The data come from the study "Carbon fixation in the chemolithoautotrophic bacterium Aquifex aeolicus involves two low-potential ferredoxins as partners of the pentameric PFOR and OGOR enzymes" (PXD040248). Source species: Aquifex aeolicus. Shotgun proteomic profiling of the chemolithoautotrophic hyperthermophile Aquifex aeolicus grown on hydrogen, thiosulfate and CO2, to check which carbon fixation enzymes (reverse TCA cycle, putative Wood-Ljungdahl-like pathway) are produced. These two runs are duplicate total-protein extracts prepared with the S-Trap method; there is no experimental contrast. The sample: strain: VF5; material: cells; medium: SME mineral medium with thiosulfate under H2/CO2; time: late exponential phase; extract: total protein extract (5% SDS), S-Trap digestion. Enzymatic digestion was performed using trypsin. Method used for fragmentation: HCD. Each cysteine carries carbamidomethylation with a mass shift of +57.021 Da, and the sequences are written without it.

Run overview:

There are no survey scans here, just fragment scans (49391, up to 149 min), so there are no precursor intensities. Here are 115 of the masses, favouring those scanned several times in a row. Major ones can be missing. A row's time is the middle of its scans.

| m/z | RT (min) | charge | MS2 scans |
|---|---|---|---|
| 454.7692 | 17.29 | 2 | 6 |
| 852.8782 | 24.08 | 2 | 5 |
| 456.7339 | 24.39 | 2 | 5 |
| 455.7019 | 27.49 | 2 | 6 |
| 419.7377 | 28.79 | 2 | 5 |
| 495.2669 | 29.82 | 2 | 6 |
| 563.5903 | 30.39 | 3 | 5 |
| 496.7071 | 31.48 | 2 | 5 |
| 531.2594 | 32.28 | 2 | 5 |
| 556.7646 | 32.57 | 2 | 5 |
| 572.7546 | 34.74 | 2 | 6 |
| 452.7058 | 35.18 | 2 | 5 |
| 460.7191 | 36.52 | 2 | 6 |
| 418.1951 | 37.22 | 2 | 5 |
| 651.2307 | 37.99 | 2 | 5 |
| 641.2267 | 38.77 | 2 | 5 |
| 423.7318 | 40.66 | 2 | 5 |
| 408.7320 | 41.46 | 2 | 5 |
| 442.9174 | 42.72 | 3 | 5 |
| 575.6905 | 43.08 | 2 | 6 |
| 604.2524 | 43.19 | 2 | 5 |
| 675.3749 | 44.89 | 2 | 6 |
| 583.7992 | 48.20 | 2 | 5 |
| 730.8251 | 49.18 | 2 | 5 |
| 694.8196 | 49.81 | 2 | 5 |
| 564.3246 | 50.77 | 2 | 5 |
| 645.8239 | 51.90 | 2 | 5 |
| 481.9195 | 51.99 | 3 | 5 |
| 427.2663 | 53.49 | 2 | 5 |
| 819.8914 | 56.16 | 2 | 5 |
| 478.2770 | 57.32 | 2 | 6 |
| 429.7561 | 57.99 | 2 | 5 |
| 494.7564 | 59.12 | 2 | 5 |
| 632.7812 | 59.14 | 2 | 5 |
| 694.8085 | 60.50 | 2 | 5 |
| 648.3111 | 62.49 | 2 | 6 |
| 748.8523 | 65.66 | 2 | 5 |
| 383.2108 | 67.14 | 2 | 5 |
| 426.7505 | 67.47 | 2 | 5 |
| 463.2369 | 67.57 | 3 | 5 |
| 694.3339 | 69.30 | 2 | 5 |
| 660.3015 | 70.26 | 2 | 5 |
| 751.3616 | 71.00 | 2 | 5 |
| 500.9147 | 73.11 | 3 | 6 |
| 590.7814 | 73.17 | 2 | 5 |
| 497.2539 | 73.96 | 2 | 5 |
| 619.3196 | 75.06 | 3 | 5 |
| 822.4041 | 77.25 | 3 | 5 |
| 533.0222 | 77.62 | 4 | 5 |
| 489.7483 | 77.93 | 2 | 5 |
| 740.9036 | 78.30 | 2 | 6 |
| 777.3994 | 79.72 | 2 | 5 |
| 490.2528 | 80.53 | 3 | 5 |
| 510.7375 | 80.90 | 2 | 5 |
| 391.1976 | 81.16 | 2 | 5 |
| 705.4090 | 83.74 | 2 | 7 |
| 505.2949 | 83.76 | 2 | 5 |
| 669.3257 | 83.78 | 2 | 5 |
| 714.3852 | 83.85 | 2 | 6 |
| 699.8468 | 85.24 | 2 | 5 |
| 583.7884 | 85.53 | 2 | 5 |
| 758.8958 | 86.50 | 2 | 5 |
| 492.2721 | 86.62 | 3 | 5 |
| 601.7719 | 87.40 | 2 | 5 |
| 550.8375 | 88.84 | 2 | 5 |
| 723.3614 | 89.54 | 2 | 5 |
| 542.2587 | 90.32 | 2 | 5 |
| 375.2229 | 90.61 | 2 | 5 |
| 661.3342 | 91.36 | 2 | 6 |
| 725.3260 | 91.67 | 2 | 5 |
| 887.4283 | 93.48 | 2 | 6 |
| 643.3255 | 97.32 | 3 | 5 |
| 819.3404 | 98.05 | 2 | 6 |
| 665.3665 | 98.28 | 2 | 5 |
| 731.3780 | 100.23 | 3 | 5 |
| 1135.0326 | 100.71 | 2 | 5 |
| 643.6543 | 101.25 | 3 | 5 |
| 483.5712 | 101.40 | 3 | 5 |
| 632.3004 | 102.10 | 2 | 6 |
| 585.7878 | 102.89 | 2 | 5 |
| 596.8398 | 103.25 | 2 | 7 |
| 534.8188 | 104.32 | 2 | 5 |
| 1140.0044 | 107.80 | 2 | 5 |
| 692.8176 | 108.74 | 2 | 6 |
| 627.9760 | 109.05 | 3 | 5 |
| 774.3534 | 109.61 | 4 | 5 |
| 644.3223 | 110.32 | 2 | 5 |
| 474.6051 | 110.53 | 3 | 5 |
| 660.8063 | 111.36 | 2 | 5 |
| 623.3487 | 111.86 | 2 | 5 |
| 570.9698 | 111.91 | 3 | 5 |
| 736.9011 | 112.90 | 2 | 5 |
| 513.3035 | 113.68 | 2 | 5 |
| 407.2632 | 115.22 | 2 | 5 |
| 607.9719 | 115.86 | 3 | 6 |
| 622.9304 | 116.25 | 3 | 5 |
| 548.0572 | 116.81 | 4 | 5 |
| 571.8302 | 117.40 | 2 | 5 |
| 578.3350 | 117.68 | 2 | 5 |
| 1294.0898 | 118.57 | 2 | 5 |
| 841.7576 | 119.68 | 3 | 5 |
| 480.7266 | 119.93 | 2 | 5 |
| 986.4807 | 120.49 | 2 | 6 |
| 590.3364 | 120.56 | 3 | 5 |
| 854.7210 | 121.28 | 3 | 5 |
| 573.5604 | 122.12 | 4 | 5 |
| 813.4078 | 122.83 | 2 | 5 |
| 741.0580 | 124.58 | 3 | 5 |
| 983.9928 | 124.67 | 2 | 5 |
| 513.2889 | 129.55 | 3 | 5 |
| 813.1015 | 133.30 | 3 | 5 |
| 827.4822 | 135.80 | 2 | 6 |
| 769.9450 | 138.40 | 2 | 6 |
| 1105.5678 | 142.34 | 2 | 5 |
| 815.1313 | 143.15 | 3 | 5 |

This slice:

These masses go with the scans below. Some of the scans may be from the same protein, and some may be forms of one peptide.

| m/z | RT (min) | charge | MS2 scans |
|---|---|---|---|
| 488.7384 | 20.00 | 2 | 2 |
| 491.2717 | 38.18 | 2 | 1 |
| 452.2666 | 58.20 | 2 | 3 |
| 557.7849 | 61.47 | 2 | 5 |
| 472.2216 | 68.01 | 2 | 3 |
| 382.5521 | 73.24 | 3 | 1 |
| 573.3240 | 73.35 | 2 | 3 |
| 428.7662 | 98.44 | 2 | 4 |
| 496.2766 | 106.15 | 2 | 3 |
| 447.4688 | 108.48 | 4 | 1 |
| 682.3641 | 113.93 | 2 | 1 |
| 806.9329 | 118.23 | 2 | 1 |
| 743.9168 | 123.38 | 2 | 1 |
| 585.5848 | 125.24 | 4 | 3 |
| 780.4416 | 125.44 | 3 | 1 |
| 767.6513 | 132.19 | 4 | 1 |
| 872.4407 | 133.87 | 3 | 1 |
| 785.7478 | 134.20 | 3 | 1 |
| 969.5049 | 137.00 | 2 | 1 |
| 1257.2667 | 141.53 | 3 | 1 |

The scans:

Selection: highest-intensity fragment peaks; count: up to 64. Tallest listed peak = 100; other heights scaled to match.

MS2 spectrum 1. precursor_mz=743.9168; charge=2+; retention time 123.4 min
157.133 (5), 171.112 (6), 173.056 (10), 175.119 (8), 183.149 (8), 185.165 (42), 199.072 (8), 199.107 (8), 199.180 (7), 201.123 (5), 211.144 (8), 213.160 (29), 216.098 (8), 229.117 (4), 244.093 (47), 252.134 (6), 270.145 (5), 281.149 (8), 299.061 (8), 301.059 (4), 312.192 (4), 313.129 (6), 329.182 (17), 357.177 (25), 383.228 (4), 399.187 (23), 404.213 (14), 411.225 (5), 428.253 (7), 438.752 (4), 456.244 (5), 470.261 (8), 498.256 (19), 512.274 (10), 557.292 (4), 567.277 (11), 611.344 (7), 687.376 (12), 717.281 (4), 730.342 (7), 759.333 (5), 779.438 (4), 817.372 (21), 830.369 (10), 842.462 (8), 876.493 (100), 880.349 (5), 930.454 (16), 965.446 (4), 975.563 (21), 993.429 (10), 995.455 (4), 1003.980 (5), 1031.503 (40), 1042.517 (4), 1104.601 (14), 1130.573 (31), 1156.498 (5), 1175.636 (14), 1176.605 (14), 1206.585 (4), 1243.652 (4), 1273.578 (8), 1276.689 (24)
Interpreted peaks:
- 175.119: y1
- 183.149: a2
- 211.144: b2
- 252.134: internal-PTA-H2O
- 270.145: internal-PTA
- 312.192: b3
- 329.182: internal-LTN
- 383.228: b4
- 399.187: internal-PTAE
- 438.752: y7 2+
- 498.256: internal-PTAEV
- 512.274: b5
- 611.344: b6
- 687.376: y12 2+
- 779.438: y6
- 876.493: y7
- 975.563: y8
- 1104.601: y9
- 1175.636: y10
- 1276.689: y11
Candidate sequences:
#1 IPTAEVPLTNLYR: 0.99

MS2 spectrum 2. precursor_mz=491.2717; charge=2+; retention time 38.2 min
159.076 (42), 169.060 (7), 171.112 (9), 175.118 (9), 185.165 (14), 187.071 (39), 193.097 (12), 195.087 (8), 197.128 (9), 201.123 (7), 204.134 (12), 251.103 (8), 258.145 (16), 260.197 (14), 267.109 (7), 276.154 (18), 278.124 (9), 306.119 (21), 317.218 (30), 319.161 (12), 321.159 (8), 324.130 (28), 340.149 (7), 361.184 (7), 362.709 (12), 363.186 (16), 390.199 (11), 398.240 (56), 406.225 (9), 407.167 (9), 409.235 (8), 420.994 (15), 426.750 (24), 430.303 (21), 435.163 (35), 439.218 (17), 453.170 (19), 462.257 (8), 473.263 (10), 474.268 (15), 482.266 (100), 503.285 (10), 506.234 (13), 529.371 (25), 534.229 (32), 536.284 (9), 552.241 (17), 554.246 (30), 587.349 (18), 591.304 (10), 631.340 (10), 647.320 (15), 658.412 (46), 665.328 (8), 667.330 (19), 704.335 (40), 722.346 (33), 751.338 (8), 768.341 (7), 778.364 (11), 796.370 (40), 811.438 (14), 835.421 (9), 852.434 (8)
Interpreted peaks:
- 159.076: a2
- 169.060: b2-H2O
- 171.112: internal-IG
- 187.071: b2
- 195.087: internal-GH
- 260.197: y2
- 267.109: internal-HE
- 306.119: b3-H2O
- 317.218: y3
- 324.130: b3
- 398.240: y7 2+
- 426.750: y8 2+
- 430.303: y4
- 435.163: b4-H2O
- 453.170: b4
- 482.266: precursor-H2O 2+
- 529.371: y5
- 534.229: b5-H2O
- 552.241: b5
- 647.320: b6-H2O
- 658.412: y6
- 665.328: b6
- 704.335: b7-H2O
- 722.346: b7
Candidate sequences:
#1 EGHEVIGIK: 0.99
Further peaks fit a co-eluting peptide: GEEIDYEK/2 at m/z 491.72, with y2 276.154, y3 439.218, y4 554.246, y5 667.330, y6 796.370

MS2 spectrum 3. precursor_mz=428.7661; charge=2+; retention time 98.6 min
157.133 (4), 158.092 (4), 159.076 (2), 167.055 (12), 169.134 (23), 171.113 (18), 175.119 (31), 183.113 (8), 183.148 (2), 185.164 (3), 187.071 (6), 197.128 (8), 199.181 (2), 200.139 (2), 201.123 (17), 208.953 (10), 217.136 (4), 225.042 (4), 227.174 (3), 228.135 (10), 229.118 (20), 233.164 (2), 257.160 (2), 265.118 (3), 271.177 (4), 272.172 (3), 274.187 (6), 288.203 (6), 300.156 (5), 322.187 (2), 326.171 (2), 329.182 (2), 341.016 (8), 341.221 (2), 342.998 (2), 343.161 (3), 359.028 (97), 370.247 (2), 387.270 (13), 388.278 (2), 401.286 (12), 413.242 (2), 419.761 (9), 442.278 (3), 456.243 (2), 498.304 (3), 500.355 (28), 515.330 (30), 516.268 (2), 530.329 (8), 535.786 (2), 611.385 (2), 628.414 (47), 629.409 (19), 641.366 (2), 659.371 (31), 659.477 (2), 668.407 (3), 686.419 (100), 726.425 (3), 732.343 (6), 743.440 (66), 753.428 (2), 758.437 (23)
Interpreted peaks:
- 158.092: y1-NH3
- 175.119: y1
- 201.123: a2
- 229.118: b2
- 271.177: y2-NH3
- 288.203: y2
- 341.221: internal-INL
- 343.161: internal-DIN
- 401.286: y3
- 419.761: precursor-H2O 2+
- 456.243: b4
- 498.304: y4-NH3
- 515.330: y4
- 611.385: y5-NH3
- 628.414: y5
- 743.440: y6
Candidate sequences:
#1 IDINLIR: 0.99

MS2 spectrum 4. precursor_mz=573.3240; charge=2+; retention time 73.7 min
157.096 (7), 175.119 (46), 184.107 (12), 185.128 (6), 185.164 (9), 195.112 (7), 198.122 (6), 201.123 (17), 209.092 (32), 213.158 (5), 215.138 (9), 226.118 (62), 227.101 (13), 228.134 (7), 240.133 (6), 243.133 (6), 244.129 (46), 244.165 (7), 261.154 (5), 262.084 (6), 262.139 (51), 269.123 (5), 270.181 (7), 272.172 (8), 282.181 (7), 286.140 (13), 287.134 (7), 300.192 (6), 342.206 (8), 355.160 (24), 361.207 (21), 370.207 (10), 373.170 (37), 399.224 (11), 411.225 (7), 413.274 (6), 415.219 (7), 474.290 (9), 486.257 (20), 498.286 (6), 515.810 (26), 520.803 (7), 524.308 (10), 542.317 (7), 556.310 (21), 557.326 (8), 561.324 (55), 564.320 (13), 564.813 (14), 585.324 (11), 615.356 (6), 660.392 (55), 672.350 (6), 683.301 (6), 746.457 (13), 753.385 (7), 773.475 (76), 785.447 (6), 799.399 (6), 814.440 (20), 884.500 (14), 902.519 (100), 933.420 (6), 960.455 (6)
Interpreted peaks:
- 185.164: internal-LV-CO
- 201.123: internal-SL
- 213.158: internal-LV
- 215.138: internal-EL-CO
- 226.118: b2-H2O
- 227.101: b2-NH3
- 243.133: internal-EL
- 244.129: b2
- 262.139: y2
- 282.181: internal-LVS-H2O
- 300.192: internal-LVS
- 355.160: b3-H2O
- 361.207: y3
- 373.170: b3
- 413.274: internal-LVSL
- 415.219: internal-SLVD
- 474.290: y4
- 486.257: b4
- 515.810: y9 2+
- 557.326: a5
- 561.324: y5
- 564.320: precursor-H2O 2+
- 564.813: precursor-NH3 2+
- 585.324: b5
- 660.392: y6
- 672.350: b6
- 773.475: y7
- 785.447: b7
- 884.500: b8
- 902.519: y8
Candidate sequences:
#1 DKELVSLVDK: 0.99

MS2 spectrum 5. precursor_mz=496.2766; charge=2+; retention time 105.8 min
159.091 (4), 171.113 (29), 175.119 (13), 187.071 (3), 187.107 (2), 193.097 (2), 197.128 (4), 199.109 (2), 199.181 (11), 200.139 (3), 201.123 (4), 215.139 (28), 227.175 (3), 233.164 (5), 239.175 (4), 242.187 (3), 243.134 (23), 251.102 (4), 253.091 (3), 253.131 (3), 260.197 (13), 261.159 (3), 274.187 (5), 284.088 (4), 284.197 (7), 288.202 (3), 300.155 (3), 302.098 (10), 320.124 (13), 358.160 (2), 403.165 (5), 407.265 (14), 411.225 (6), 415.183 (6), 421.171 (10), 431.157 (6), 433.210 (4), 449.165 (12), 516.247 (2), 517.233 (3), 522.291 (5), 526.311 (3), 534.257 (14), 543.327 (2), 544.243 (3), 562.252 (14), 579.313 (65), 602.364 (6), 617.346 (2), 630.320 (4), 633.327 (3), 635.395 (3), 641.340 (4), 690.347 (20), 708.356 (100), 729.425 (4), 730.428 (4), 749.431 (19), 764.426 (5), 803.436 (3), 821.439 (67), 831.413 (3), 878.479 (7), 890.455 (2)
Interpreted peaks:
- 171.113: b2
- 187.071: internal-EG
- 199.181: internal-LI-CO
- 215.139: internal-IE-CO
- 227.175: internal-LI
- 233.164: internal-FI-CO
- 242.187: y2-H2O
- 243.134: internal-IE
- 260.197: y2
- 261.159: internal-FI
- 284.088: internal-EGD-H2O
- 284.197: b3
- 300.155: internal-IEG
- 302.098: internal-EGD
- 320.124: internal-GDF
- 407.265: y3
- 411.225: y7 2+
- 415.183: internal-IEGD
- 433.210: internal-GDFI
- 449.165: internal-EGDF
- 522.291: y4
- 579.313: y5
- 690.347: y6-H2O
- 708.356: y6
- 803.436: y7-H2O
- 821.439: y7
Candidate sequences:
#1 GLIEGDFIK: 0.99

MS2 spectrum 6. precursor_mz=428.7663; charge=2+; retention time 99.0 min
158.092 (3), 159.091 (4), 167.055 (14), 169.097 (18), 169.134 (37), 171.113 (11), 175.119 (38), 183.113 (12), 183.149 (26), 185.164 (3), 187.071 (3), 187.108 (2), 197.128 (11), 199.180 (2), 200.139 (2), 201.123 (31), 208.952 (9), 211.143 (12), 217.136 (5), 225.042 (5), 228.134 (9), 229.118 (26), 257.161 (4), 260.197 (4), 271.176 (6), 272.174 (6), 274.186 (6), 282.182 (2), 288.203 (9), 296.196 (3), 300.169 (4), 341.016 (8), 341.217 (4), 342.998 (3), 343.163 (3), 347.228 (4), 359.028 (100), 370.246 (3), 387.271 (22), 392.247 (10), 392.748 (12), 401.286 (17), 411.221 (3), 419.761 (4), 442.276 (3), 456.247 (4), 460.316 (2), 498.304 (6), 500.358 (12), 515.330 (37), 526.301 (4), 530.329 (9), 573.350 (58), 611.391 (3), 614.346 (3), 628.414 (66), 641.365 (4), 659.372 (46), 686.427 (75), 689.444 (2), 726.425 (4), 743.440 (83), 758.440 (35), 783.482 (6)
The same precursor as scan 3 and at about the same time. Recurring here: that scan's b2, b4, y1, y2, y3, y4, y5 and y6.
Interpreted peaks:
- 158.092: y1-NH3
- 175.119: y1
- 201.123: a2
- 229.118: b2
- 271.176: y2-NH3
- 288.203: y2
- 341.217: internal-INL
- 343.163: internal-DIN
- 401.286: y3
- 419.761: precursor-H2O 2+
- 456.247: b4
- 498.304: y4-NH3
- 515.330: y4
- 611.391: y5-NH3
- 628.414: y5
- 743.440: y6
Candidate sequences:
#1 IDINLIR: 0.99
Further peaks fit a co-eluting peptide: APLWIVR/2 at m/z 427.77, with b2 169.097, y2 274.186, b3 282.182, y3 387.271, y4 573.350, y6 783.482

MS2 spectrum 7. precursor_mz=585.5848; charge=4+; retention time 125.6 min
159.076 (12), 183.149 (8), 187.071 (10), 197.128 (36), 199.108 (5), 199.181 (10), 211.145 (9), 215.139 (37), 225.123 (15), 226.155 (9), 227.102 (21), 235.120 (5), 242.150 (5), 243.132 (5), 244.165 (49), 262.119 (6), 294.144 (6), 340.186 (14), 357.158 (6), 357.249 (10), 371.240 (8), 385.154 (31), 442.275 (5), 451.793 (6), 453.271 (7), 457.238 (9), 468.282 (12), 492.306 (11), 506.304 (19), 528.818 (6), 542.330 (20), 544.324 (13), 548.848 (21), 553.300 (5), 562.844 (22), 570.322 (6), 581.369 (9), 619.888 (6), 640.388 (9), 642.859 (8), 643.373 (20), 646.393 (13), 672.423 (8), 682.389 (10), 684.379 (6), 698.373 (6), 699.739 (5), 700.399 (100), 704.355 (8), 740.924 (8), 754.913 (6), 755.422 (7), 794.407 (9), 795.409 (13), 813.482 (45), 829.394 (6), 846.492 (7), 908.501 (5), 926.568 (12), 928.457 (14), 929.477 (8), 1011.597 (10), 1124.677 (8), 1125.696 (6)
Interpreted peaks:
- 159.076: internal-GT
- 183.149: internal-LP-CO
- 199.108: internal-PE-CO
- 211.145: internal-LP
- 215.139: a2
- 225.123: b2-H2O
- 226.155: y2-H2O
- 227.102: internal-PE
- 235.120: internal-PH
- 242.150: internal-QL
- 243.132: b2
- 244.165: y2
- 340.186: internal-PEI
- 357.249: y3
- 385.154: b3-H2O
- 453.271: internal-PEIL
- 468.282: y4-NH3
- 542.330: y5
- 544.324: internal-PPHLV
- 643.373: y6
- 646.393: y18 3+
- 672.423: internal-PPHLVK
- 682.389: y7-H2O
- 698.373: b12-H2O 2+
- 699.739: y19 3+
- 700.399: y7
- 754.913: b13-H2O 2+
- 755.422: b13-H2O 2+ isotope
- 813.482: y8
- 829.394: b7-H2O
- 926.568: y9
Candidate sequences:
#1 EICPPHLVKPEILIGTGQLPK: 0.90

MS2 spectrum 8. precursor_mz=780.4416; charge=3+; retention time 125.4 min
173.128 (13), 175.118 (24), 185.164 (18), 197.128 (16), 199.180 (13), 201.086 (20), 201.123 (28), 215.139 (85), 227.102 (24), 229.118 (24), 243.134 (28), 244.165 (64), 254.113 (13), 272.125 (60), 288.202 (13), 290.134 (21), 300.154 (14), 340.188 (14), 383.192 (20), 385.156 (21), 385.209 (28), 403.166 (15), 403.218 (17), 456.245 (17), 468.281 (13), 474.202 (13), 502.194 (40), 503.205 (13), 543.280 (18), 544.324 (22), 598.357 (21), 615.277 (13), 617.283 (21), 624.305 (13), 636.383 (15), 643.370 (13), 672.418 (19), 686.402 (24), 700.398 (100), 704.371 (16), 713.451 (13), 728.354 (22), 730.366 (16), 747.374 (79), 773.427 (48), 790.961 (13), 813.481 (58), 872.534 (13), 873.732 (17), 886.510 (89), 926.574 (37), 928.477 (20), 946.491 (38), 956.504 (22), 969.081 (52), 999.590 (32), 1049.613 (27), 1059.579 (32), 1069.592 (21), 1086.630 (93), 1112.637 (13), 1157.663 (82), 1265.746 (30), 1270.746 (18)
The same neutral mass as scan 7, at another charge and at about the same time. The peaks in common include that scan's b2, y2, y6, y7, y8 and y9.
Interpreted peaks:
- 215.139: a2
- 243.134: b2
- 244.165: y2
- 340.188: internal-PEI
- 385.156: b3-H2O
- 403.166: b3
- 468.281: y4-NH3
- 544.324: internal-PPHLV
- 643.370: y6
- 672.418: internal-PPHLVK
- 700.398: y7
- 813.481: y8
- 926.574: y9
- 928.477: b8-H2O
- 946.491: b8
- 969.081: y18 2+
- 1265.746: y12
Candidate sequences:
#1 EICPPHLVKPEILIGTGQLPK: 0.90

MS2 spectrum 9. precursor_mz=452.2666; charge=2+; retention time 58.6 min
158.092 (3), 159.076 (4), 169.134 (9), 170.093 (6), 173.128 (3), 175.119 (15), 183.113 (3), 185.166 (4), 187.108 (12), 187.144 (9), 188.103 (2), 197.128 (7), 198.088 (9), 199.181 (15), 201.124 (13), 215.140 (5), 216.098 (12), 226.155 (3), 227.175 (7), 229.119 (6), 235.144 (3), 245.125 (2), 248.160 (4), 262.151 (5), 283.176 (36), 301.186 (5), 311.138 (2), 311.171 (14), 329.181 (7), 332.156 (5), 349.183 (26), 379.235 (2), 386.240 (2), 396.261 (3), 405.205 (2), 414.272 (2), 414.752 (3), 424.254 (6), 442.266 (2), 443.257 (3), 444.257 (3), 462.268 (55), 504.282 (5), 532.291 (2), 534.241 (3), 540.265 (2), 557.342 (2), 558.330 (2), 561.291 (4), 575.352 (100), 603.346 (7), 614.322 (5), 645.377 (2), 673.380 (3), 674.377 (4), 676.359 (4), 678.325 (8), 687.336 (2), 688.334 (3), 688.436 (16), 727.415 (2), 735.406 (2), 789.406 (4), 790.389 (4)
Interpreted peaks:
- 158.092: y1-NH3
- 159.076: internal-GT
- 173.128: internal-LS-CO
- 175.119: y1
- 183.113: internal-LS-H2O
- 187.144: internal-TI-CO
- 188.103: a3
- 197.128: internal-TI-H2O
- 198.088: b3-H2O
- 199.181: internal-IL-CO
- 201.124: internal-LS
- 215.140: internal-TI
- 216.098: b3
- 227.175: internal-IL
- 245.125: y2-NH3
- 262.151: y2
- 301.186: a4
- 311.171: b4-H2O
- 329.181: b4
- 332.156: y3-NH3
- 349.183: y3
- 386.240: y7-H2O 2+
- 414.272: a5
- 414.752: y8-H2O 2+
- 424.254: b5-H2O
- 442.266: b5
- 443.257: precursor-H2O 2+
- 444.257: y4-H2O
- 462.268: y4
- 557.342: y5-H2O
- 558.330: y5-NH3
- 575.352: y5
- 688.436: y6
Candidate sequences:
#1 GGTILLSSR: 0.99

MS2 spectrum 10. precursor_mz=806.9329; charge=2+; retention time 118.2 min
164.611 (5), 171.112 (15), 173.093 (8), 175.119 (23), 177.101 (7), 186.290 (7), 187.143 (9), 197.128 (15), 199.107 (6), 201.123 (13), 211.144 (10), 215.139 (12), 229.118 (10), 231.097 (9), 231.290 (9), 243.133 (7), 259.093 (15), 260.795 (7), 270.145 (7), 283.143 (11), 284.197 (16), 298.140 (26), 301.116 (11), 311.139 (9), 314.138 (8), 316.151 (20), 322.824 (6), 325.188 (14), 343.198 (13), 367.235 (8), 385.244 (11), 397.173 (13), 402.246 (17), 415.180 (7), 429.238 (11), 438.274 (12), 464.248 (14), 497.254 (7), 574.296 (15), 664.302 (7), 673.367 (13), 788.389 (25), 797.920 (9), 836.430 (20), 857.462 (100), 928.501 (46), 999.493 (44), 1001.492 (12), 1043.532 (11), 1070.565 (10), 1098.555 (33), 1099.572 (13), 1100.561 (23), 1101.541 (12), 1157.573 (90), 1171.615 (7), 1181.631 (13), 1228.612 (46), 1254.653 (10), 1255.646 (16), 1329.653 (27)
Interpreted peaks:
- 171.112: b2
- 173.093: internal-TA
- 175.119: y1
- 187.143: internal-LT-CO
- 197.128: internal-LT-H2O
- 215.139: internal-LT
- 284.197: b3
- 301.116: internal-AGGD
- 343.198: internal-LTAG
- 367.235: b4-H2O
- 385.244: b4
- 429.238: y8 2+
- 438.274: b5-H2O
- 797.920: precursor-H2O 2+
- 857.462: y8
- 928.501: y9
- 1043.532: y10
- 1100.561: y11
- 1157.573: y12
- 1228.612: y13
- 1329.653: y14
Candidate sequences:
#1 GILTAGGDAPGMNAVIR: 0.90

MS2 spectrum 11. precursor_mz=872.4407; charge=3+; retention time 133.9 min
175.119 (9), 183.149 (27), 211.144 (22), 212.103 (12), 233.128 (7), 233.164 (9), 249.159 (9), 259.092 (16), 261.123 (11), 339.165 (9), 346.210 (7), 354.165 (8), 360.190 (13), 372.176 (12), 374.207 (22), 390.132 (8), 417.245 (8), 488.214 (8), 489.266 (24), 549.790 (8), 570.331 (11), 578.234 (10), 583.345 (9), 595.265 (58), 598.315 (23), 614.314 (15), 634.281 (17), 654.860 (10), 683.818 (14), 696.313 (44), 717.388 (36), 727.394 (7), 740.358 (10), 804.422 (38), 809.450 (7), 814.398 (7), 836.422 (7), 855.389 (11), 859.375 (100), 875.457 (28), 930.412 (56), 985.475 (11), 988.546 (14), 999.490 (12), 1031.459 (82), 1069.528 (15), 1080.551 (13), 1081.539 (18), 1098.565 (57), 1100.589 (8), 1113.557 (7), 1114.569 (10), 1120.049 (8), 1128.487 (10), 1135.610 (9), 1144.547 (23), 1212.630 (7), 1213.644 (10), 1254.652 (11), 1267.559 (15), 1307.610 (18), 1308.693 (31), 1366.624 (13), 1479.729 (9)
Interpreted peaks:
- 175.119: y1
- 183.149: internal-LP-CO
- 211.144: internal-LP
- 259.092: b2
- 354.165: b3-H2O
- 372.176: b3
- 374.207: internal-PIY
- 549.790: b9 2+
- 578.234: y4-NH3
- 595.265: y4
- 598.315: b10 2+
- 654.860: b11 2+
- 696.313: y5
- 859.375: y6
- 930.412: y7
- 985.475: b8
- 1031.459: y8
- 1080.551: b9-H2O
- 1081.539: b9-NH3
- 1098.565: b9
- 1113.557: y18-H2O 2+
- 1144.547: y9
- 1307.610: y10
- 1308.693: b11
Candidate sequences:
#1 EEILKEENLPIYLTAYTPCYR: 0.99

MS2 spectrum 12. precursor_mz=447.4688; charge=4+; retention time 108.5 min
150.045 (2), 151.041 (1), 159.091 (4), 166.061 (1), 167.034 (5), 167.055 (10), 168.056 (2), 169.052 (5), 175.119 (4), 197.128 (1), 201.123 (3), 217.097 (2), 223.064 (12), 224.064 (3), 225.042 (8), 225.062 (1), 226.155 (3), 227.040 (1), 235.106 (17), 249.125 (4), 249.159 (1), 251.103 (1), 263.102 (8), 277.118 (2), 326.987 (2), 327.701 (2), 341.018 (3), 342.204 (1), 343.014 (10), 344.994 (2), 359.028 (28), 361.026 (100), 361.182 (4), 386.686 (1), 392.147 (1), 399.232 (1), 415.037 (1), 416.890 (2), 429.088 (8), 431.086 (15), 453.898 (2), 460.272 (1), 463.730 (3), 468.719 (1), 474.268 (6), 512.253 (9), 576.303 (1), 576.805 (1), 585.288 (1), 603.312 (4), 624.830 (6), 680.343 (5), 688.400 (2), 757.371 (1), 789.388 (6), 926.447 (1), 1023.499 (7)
Interpreted peaks:
- 159.091: imm. W
- 175.119: y1
- 235.106: a2
- 263.102: b2
- 361.182: y3
- 386.686: y6-NH3 2+
- 392.147: internal-DFE
- 416.890: y10 3+
- 463.730: y7 2+
- 474.268: y4
- 512.253: y8 2+
- 576.303: y9 2+
- 576.805: y9 2+ isotope
- 603.312: y5
- 624.830: y10 2+
- 680.343: y11-H2O 2+
- 789.388: y6
- 926.447: y7
- 1023.499: y8
Candidate sequences:
#1 FDFEPKPHWEIGER: 0.99

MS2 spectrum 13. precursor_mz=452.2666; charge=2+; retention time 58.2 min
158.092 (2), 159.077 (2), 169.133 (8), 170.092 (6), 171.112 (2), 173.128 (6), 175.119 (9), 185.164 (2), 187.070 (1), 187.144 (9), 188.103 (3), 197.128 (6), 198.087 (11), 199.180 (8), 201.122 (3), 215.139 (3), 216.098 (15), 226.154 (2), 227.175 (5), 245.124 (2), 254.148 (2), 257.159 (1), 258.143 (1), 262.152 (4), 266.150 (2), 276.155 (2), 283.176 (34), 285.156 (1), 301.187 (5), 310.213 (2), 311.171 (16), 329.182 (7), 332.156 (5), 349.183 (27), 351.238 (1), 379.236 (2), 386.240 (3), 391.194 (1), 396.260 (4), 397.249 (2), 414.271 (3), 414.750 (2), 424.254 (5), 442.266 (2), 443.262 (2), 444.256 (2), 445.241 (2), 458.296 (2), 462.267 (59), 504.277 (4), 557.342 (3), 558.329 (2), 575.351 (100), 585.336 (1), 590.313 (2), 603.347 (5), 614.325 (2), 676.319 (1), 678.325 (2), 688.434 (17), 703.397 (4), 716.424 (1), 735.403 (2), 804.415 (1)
The same precursor as scan 9 and at about the same time. Shared peaks include that scan's b4, b5, y1, y2, y3, y4, y5 and y6.
Interpreted peaks:
- 158.092: y1-NH3
- 159.077: internal-GT
- 173.128: internal-LS-CO
- 175.119: y1
- 187.144: internal-TI-CO
- 188.103: a3
- 197.128: internal-TI-H2O
- 198.087: b3-H2O
- 199.180: internal-IL-CO
- 201.122: internal-LS
- 215.139: internal-TI
- 216.098: b3
- 227.175: internal-IL
- 245.124: y2-NH3
- 262.152: y2
- 301.187: a4
- 311.171: b4-H2O
- 329.182: b4
- 332.156: y3-NH3
- 349.183: y3
- 386.240: y7-H2O 2+
- 414.271: a5
- 414.750: y8-H2O 2+
- 424.254: b5-H2O
- 442.266: b5
- 443.262: precursor-H2O 2+
- 444.256: y4-H2O
- 445.241: y4-NH3
- 462.267: y4
- 557.342: y5-H2O
- 558.329: y5-NH3
- 575.351: y5
- 688.434: y6
Candidate sequences:
#1 GGTILLSSR: 0.99

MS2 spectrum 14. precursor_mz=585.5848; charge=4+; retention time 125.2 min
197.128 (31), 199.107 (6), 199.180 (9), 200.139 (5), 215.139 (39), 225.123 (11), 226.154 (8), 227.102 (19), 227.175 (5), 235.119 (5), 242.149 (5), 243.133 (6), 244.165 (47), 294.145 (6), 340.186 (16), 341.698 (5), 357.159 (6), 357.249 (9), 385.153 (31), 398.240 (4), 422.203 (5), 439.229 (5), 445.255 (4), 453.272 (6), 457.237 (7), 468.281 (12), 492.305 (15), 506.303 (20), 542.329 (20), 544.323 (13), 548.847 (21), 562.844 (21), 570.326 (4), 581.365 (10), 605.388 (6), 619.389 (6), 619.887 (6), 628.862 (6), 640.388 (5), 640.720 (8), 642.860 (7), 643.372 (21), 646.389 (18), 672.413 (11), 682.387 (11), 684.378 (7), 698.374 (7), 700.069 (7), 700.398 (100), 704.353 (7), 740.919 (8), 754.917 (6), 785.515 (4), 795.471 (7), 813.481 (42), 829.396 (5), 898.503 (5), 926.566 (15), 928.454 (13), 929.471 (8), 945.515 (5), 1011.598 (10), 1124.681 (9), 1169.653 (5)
Same precursor as scan 7 and at about the same time. The peaks in common include scan 7's y2, y3, y5, y6, y7, y8, y9 and y18 3+.
Interpreted peaks:
- 199.107: internal-PE-CO
- 199.180: internal-IL-CO
- 215.139: a2
- 225.123: b2-H2O
- 226.154: y2-H2O
- 227.102: internal-PE
- 227.175: internal-IL
- 235.119: internal-PH
- 242.149: internal-QL
- 243.133: b2
- 244.165: y2
- 340.186: internal-PEI
- 341.698: y7-H2O 2+
- 357.249: y3
- 385.153: b3-H2O
- 398.240: y8-H2O 2+
- 445.255: internal-PPHL
- 453.272: internal-PEIL
- 468.281: y4-NH3
- 542.329: y5
- 544.323: internal-PPHLV
- 643.372: y6
- 646.389: y18 3+
- 682.387: y7-H2O
- 698.374: b12-H2O 2+
- 700.398: y7
- 754.917: b13-H2O 2+
- 795.471: y8-H2O
- 813.481: y8
- 829.396: b7-H2O
- 926.566: y9
Candidate sequences:
#1 EICPPHLVKPEILIGTGQLPK: 0.90

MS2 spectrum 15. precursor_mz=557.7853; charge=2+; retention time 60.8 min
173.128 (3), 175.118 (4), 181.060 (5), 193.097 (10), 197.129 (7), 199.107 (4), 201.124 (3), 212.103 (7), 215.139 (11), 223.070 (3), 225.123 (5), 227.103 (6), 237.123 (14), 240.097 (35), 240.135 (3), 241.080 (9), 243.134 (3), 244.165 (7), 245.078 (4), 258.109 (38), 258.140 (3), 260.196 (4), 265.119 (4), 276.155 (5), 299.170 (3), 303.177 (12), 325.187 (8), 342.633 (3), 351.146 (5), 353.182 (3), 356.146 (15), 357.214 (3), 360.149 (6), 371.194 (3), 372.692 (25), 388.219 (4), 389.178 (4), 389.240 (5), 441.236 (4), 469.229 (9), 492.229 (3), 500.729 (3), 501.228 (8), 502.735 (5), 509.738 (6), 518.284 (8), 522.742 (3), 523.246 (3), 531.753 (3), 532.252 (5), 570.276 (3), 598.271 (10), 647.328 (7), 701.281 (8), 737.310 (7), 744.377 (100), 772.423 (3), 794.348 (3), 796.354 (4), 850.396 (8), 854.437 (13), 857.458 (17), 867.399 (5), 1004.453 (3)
Interpreted peaks:
- 199.107: internal-PE-CO
- 215.139: internal-EI-CO
- 225.123: internal-EI-H2O
- 227.103: internal-PE
- 240.097: b2-H2O
- 241.080: b2-NH3
- 243.134: internal-EI
- 258.109: b2
- 276.155: y2
- 353.182: b3-H2O
- 356.146: internal-PEE
- 371.194: b3
- 372.692: y6 2+
- 389.240: y3
- 469.229: internal-IPEE
- 518.284: y4
- 598.271: internal-PEEIE
- 647.328: y5
- 744.377: y6
- 857.458: y7
Candidate sequences:
#1 EQIPEEIEK: 0.99

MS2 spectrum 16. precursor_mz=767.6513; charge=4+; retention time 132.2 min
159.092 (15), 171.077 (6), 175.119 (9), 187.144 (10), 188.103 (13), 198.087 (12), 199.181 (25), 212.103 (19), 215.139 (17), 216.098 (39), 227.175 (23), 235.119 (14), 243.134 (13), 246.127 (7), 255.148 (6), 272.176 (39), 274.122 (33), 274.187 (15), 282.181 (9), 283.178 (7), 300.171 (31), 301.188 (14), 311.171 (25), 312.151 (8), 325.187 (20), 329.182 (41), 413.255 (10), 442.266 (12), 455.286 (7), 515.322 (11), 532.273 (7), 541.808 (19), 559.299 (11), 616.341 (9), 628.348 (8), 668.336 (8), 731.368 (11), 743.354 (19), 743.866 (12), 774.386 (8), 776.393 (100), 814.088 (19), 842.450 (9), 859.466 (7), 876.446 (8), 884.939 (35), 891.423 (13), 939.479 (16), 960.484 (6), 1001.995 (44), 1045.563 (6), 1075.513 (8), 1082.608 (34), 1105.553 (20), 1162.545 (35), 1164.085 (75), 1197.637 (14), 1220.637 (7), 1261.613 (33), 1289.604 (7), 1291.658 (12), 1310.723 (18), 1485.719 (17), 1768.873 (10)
Interpreted peaks:
- 159.092: imm. W
- 175.119: y1
- 187.144: internal-TL-CO
- 188.103: a2
- 198.087: b2-H2O
- 199.181: internal-LL-CO
- 212.103: internal-PN
- 215.139: internal-TL
- 216.098: b2
- 227.175: internal-LL
- 235.119: internal-PH
- 272.176: internal-LW-CO
- 274.187: y2
- 300.171: internal-LW
- 301.188: a3
- 311.171: b3-H2O
- 325.187: internal-IPN
- 329.182: b3
- 413.255: internal-LLW
- 442.266: b4
- 559.299: internal-PNLPH
- 616.341: y5
- 628.348: b5
- 668.336: y18 3+
- 731.368: y6
- 776.393: y21 3+
- 814.088: y22 3+
- 859.466: y7
- 884.939: y16 2+
- 1001.995: y18 2+
- 1164.085: y21 2+
- 1220.637: y22 2+
- 1289.604: y11
- 1485.719: y13
- 1768.873: y16
Candidate sequences:
#1 NTLLWIPNLPHPSVPVGEDEKDNVEVR: 0.99

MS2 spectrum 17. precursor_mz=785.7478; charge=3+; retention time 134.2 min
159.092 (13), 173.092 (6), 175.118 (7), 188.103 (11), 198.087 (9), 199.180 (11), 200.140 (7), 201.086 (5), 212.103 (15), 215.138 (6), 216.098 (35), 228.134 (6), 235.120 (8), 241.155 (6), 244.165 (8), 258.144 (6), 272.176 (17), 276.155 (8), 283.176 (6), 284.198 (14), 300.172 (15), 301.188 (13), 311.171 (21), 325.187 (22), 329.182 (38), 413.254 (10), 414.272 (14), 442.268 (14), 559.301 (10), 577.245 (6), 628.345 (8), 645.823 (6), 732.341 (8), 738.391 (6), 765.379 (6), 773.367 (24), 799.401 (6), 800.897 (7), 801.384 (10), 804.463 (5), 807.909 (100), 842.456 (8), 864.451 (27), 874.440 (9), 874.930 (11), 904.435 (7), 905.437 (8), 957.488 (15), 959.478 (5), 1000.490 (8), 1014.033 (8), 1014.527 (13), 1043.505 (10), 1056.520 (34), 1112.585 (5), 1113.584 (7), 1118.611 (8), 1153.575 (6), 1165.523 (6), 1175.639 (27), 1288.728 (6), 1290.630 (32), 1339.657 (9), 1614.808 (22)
Against scan 16, the neutral mass is about 712.35 Da lighter. Shared peaks include scan 16's b2, b3, b4 and b5. Moved by the same mass, divided by the ion's charge: scan 16's y11 to 577.245 (y5 here), y13 to 773.367 (y7 here), y16 to 1056.520 (y10 here), y18 2+ to 645.823 (y12 2+ here), y21 2+ to 807.909 (y15 2+ here).
Interpreted peaks:
- 159.092: imm. W
- 188.103: a2
- 198.087: b2-H2O
- 200.140: internal-NL-CO
- 212.103: internal-PN
- 215.138: internal-TL
- 216.098: b2
- 228.134: internal-NL
- 235.120: internal-PH
- 258.144: y2-H2O
- 272.176: internal-LW-CO
- 276.155: y2
- 300.172: internal-LW
- 301.188: a3
- 311.171: b3-H2O
- 325.187: internal-IPN
- 329.182: b3
- 413.254: internal-LLW
- 414.272: a4
- 442.268: b4
- 559.301: internal-PNLPH
- 577.245: y5
- 628.345: b5
- 645.823: y12 2+
- 773.367: y7
- 799.401: y15-NH3 2+
- 807.909: y15 2+
- 864.451: y16 2+
- 957.488: y17 2+
- 1014.033: y18 2+
- 1014.527: y18 2+ isotope
- 1056.520: y10
- 1112.585: y20-NH3 2+
- 1290.630: y12
- 1614.808: y15
Candidate sequences:
#1 NTLLWIPNLPHPSVPVGEDEK: 0.99

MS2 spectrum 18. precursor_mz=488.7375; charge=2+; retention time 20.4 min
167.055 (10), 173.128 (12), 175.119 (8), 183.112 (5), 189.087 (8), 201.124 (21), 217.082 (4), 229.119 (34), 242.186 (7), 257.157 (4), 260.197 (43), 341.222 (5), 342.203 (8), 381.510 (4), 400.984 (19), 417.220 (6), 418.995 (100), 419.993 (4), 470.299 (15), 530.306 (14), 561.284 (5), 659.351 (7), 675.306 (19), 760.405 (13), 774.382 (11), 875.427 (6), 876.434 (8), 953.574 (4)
Interpreted peaks:
- 175.119: y1
- 189.087: a2
- 217.082: b2
- 417.220: y3
- 530.306: y4
- 659.351: y5
- 760.405: y6
Candidate sequences:
#1 DTTEIQNR: 0.90

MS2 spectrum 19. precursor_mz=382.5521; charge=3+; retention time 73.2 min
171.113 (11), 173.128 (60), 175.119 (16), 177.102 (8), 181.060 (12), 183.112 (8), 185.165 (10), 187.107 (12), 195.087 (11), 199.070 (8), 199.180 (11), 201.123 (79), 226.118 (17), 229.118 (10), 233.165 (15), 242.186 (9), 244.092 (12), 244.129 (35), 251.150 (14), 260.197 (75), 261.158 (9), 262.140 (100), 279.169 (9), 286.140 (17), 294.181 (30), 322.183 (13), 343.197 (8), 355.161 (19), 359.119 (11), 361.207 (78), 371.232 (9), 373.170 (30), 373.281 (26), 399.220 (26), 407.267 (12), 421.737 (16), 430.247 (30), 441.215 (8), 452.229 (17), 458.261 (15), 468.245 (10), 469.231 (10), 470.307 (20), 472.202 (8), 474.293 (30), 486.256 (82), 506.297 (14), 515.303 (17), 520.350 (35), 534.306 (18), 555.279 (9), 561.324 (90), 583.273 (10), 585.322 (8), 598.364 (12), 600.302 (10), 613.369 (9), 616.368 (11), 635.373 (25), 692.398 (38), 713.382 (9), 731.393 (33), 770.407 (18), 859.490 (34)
The same neutral mass as scan 4, at another charge and at about the same time. Shared peaks include scan 4's b2, b3, b4, b5, y2, y3, y4 and y5.
Interpreted peaks:
- 226.118: b2-H2O
- 244.129: b2
- 262.140: y2
- 322.183: y6-NH3 2+
- 343.197: y3-H2O
- 355.161: b3-H2O
- 361.207: y3
- 371.232: internal-KEL
- 373.170: b3
- 458.261: a4
- 468.245: b4-H2O
- 469.231: b4-NH3
- 474.293: y4
- 486.256: b4
- 561.324: y5
- 585.322: b5
Candidate sequences:
#1 DKELVSLVDK: 0.99
Further peaks fit a co-eluting peptide: LGIKDENLIK/3 at m/z 381.56, with b2 171.113, y2 260.197, y3 373.281, y5 616.368, y6 731.393, b7 770.407, y7 859.490

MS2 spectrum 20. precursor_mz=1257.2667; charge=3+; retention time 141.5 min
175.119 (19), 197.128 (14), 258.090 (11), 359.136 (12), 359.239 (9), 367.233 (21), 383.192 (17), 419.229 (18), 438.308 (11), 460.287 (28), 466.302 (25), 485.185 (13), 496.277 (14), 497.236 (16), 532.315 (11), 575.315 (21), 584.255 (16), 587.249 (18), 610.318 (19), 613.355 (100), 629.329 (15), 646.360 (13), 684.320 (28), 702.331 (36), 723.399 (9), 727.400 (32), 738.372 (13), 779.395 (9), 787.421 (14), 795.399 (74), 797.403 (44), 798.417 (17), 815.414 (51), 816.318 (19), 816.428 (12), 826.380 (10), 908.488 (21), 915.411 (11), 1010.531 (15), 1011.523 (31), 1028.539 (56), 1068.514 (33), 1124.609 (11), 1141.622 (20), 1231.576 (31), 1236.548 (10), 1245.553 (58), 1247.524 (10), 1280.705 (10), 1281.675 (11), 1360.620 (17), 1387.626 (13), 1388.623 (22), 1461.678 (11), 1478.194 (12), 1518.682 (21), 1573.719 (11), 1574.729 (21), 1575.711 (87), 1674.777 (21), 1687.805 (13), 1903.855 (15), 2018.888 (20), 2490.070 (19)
Interpreted peaks:
- 175.119: y1
- 197.128: b2-H2O
- 258.090: internal-PC
- 359.136: internal-PCT
- 359.239: y3
- 367.233: internal-GIPV
- 460.287: y4
- 466.302: internal-PVIGV
- 575.315: y5
- 587.249: internal-PCTID
- 684.320: b7-H2O
- 702.331: b7
- 738.372: y6
- 787.421: a8
- 795.399: y7
- 797.403: b8-H2O
- 815.414: b8
- 908.488: y8
- 1011.523: b10
- 1068.514: y9
- 1124.609: b11
- 1231.576: y10
- 1236.548: y22-H2O 2+
- 1245.553: y22 2+
- 1280.705: b13
- 1360.620: y11
- 1461.678: y12
- 1478.194: y27 2+
- 1518.682: y13
- 1575.711: y14
- 1674.777: y15
- 1903.855: y17
- 2018.888: y18
- 2490.070: y22
Candidate sequences:
#1 LTAEETGIPVIGVPCTIDNDVGGTEYCIGYDTALR: 0.99

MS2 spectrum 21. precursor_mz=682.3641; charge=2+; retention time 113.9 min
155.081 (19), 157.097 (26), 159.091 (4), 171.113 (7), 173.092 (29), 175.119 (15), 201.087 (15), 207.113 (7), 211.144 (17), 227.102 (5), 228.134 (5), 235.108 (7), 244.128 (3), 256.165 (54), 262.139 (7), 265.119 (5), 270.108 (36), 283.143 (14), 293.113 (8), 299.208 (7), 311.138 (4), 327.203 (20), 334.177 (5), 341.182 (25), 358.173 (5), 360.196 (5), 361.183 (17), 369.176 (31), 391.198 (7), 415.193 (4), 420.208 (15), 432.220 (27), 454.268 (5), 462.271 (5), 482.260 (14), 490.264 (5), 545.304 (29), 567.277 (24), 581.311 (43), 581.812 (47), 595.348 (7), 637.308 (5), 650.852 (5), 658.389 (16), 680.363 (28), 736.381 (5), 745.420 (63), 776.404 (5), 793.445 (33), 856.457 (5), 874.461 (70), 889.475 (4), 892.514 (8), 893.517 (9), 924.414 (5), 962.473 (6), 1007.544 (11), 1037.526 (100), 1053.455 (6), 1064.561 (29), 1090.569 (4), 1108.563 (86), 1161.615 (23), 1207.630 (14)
Interpreted peaks:
- 157.097: b2
- 171.113: internal-VA
- 175.119: y1
- 207.113: internal-AY-CO
- 235.108: internal-AY
- 256.165: b3
- 265.119: internal-YE-CO
- 293.113: internal-YE
- 299.208: a4
- 327.203: b4
- 334.177: internal-VAY
- 361.183: y3
- 415.193: y4-NH3
- 432.220: y4
- 462.271: a5
- 490.264: b5
- 545.304: y5
- 658.389: y6
- 745.420: y7
- 856.457: y8-H2O
- 874.461: y8
- 1037.526: y9
- 1108.563: y10
- 1207.630: y11
Candidate sequences:
#1 GVVAYESLIAGER: 0.99

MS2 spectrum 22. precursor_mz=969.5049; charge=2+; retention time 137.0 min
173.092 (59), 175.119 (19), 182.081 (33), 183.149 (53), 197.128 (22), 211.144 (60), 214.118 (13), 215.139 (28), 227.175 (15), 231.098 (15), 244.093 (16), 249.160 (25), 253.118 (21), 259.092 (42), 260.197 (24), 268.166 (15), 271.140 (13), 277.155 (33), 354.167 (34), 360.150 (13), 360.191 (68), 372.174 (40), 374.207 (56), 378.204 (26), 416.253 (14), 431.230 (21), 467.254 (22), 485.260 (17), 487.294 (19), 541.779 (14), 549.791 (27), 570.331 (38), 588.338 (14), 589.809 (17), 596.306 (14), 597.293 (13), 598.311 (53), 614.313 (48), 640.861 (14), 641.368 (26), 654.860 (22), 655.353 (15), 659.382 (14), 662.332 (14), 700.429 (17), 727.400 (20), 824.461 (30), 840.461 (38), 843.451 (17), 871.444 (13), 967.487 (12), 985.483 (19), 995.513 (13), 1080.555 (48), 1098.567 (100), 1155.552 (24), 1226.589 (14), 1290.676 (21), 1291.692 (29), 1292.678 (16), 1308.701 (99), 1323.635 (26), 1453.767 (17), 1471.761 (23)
Compared with scan 11, this peptide measures about 677.31 Da lighter. Recurring here: that scan's b2, b3, b8, b9, b9 2+, b10 2+, b11 and b11 2+. Moved by the same mass: that scan's y9 to 467.254 (y4 here).
Interpreted peaks:
- 173.092: internal-TA
- 182.081: y1
- 183.149: internal-LP-CO
- 197.128: internal-LT-H2O
- 211.144: internal-LP
- 215.139: internal-LT
- 227.175: internal-IL
- 231.098: a2
- 244.093: internal-EN
- 249.160: internal-IY-CO
- 253.118: y2
- 259.092: b2
- 277.155: internal-IY
- 354.167: y3
- 360.191: internal-YLT-H2O
- 372.174: b3
- 374.207: internal-PIY
- 378.204: internal-YLT
- 467.254: y4
- 485.260: b4
- 487.294: internal-LPIY
- 549.791: b9 2+
- 588.338: internal-PIYLT
- 589.809: b10-NH3 2+
- 598.311: b10 2+
- 654.860: b11 2+
- 840.461: y7
- 843.451: b14 2+
- 871.444: b7
- 967.487: b8-H2O
- 985.483: b8
- 1080.555: b9-H2O
- 1098.567: b9
- 1290.676: b11-H2O
- 1291.692: b11-NH3
- 1308.701: b11
- 1453.767: y12
- 1471.761: b12
Candidate sequences:
#1 EEILKEENLPIYLTAY: 0.99

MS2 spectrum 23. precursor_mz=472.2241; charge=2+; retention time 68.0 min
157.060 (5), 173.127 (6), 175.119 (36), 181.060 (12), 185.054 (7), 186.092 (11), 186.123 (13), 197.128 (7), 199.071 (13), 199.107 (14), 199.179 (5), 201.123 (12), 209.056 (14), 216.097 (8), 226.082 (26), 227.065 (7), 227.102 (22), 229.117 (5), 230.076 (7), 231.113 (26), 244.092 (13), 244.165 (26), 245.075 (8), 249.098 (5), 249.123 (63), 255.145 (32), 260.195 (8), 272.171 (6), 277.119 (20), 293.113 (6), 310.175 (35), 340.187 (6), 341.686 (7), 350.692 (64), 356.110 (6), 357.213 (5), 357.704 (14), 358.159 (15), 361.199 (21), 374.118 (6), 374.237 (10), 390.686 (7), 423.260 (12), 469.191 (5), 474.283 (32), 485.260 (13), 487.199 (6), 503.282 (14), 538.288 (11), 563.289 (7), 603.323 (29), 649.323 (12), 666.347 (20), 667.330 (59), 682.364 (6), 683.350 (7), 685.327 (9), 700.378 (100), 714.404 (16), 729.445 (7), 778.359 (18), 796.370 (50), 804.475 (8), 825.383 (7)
Interpreted peaks:
- 249.123: a2
- 277.119: b2
- 310.175: y2
- 356.110: internal-EED-H2O
- 358.159: internal-EDL
- 374.118: internal-EED
- 423.260: y3
- 538.288: y4
- 649.323: y5-H2O
- 667.330: y5
- 778.359: y6-H2O
- 796.370: y6
Candidate sequences:
#1 FEEDLYK: 0.99

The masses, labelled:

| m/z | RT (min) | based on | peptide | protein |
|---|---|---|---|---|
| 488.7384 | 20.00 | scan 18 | DTTEIQNR | serS |
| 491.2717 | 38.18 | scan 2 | EGHEVIGIK | pfkA |
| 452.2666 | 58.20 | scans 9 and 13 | GGTILLSSR | pfkA |
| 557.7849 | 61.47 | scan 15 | EQIPEEIEK | pfkA |
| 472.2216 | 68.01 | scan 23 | FEEDLYK | serS |
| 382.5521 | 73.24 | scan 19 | DKELVSLVDK | serS |
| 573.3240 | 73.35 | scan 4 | DKELVSLVDK | serS |
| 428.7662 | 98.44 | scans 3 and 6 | IDINLIR | serS |
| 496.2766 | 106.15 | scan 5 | GLIEGDFIK | pfkA |
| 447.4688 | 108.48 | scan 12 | FDFEPKPHWEIGER | serS |
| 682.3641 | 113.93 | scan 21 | GVVAYESLIAGER | pfkA |
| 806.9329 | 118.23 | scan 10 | GILTAGGDAPGMNAVIR | pfkA |
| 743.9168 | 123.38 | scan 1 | IPTAEVPLTNLYR | serS |
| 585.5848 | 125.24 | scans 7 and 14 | EICPPHLVKPEILIGTGQLPK | serS |
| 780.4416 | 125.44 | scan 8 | EICPPHLVKPEILIGTGQLPK | serS |
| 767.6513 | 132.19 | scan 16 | NTLLWIPNLPHPSVPVGEDEKDNVEVR | serS |
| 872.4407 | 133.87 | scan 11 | EEILKEENLPIYLTAYTPCYR | serS |
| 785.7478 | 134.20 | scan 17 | NTLLWIPNLPHPSVPVGEDEK | serS |
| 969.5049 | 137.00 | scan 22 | EEILKEENLPIYLTAY | serS |
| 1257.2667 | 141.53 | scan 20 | LTAEETGIPVIGVPCTIDNDVGGTEYCIGYDTALR | pfkA |

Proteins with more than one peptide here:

- Scans 1, 3, 4, 6, 7, 8, 11, 12, 14, 16, 17, 18, 19, 22 and 23: 11 peptides of Serine--tRNA ligase (serS, O66647). These scans cover residues 2-8, 22-31, 69-76, 100-126, 134-147, 193-220 and 229-262 of its 425 residues.
- Scans 2, 5, 9, 10, 13, 15, 20 and 21: 7 peptides of ATP-dependent 6-phosphofructokinase (pfkA, O67605). These scans cover residues 4-20, 29-37, 42-50, 63-71, 110-144, 199-207 and 271-283 of its 321 residues.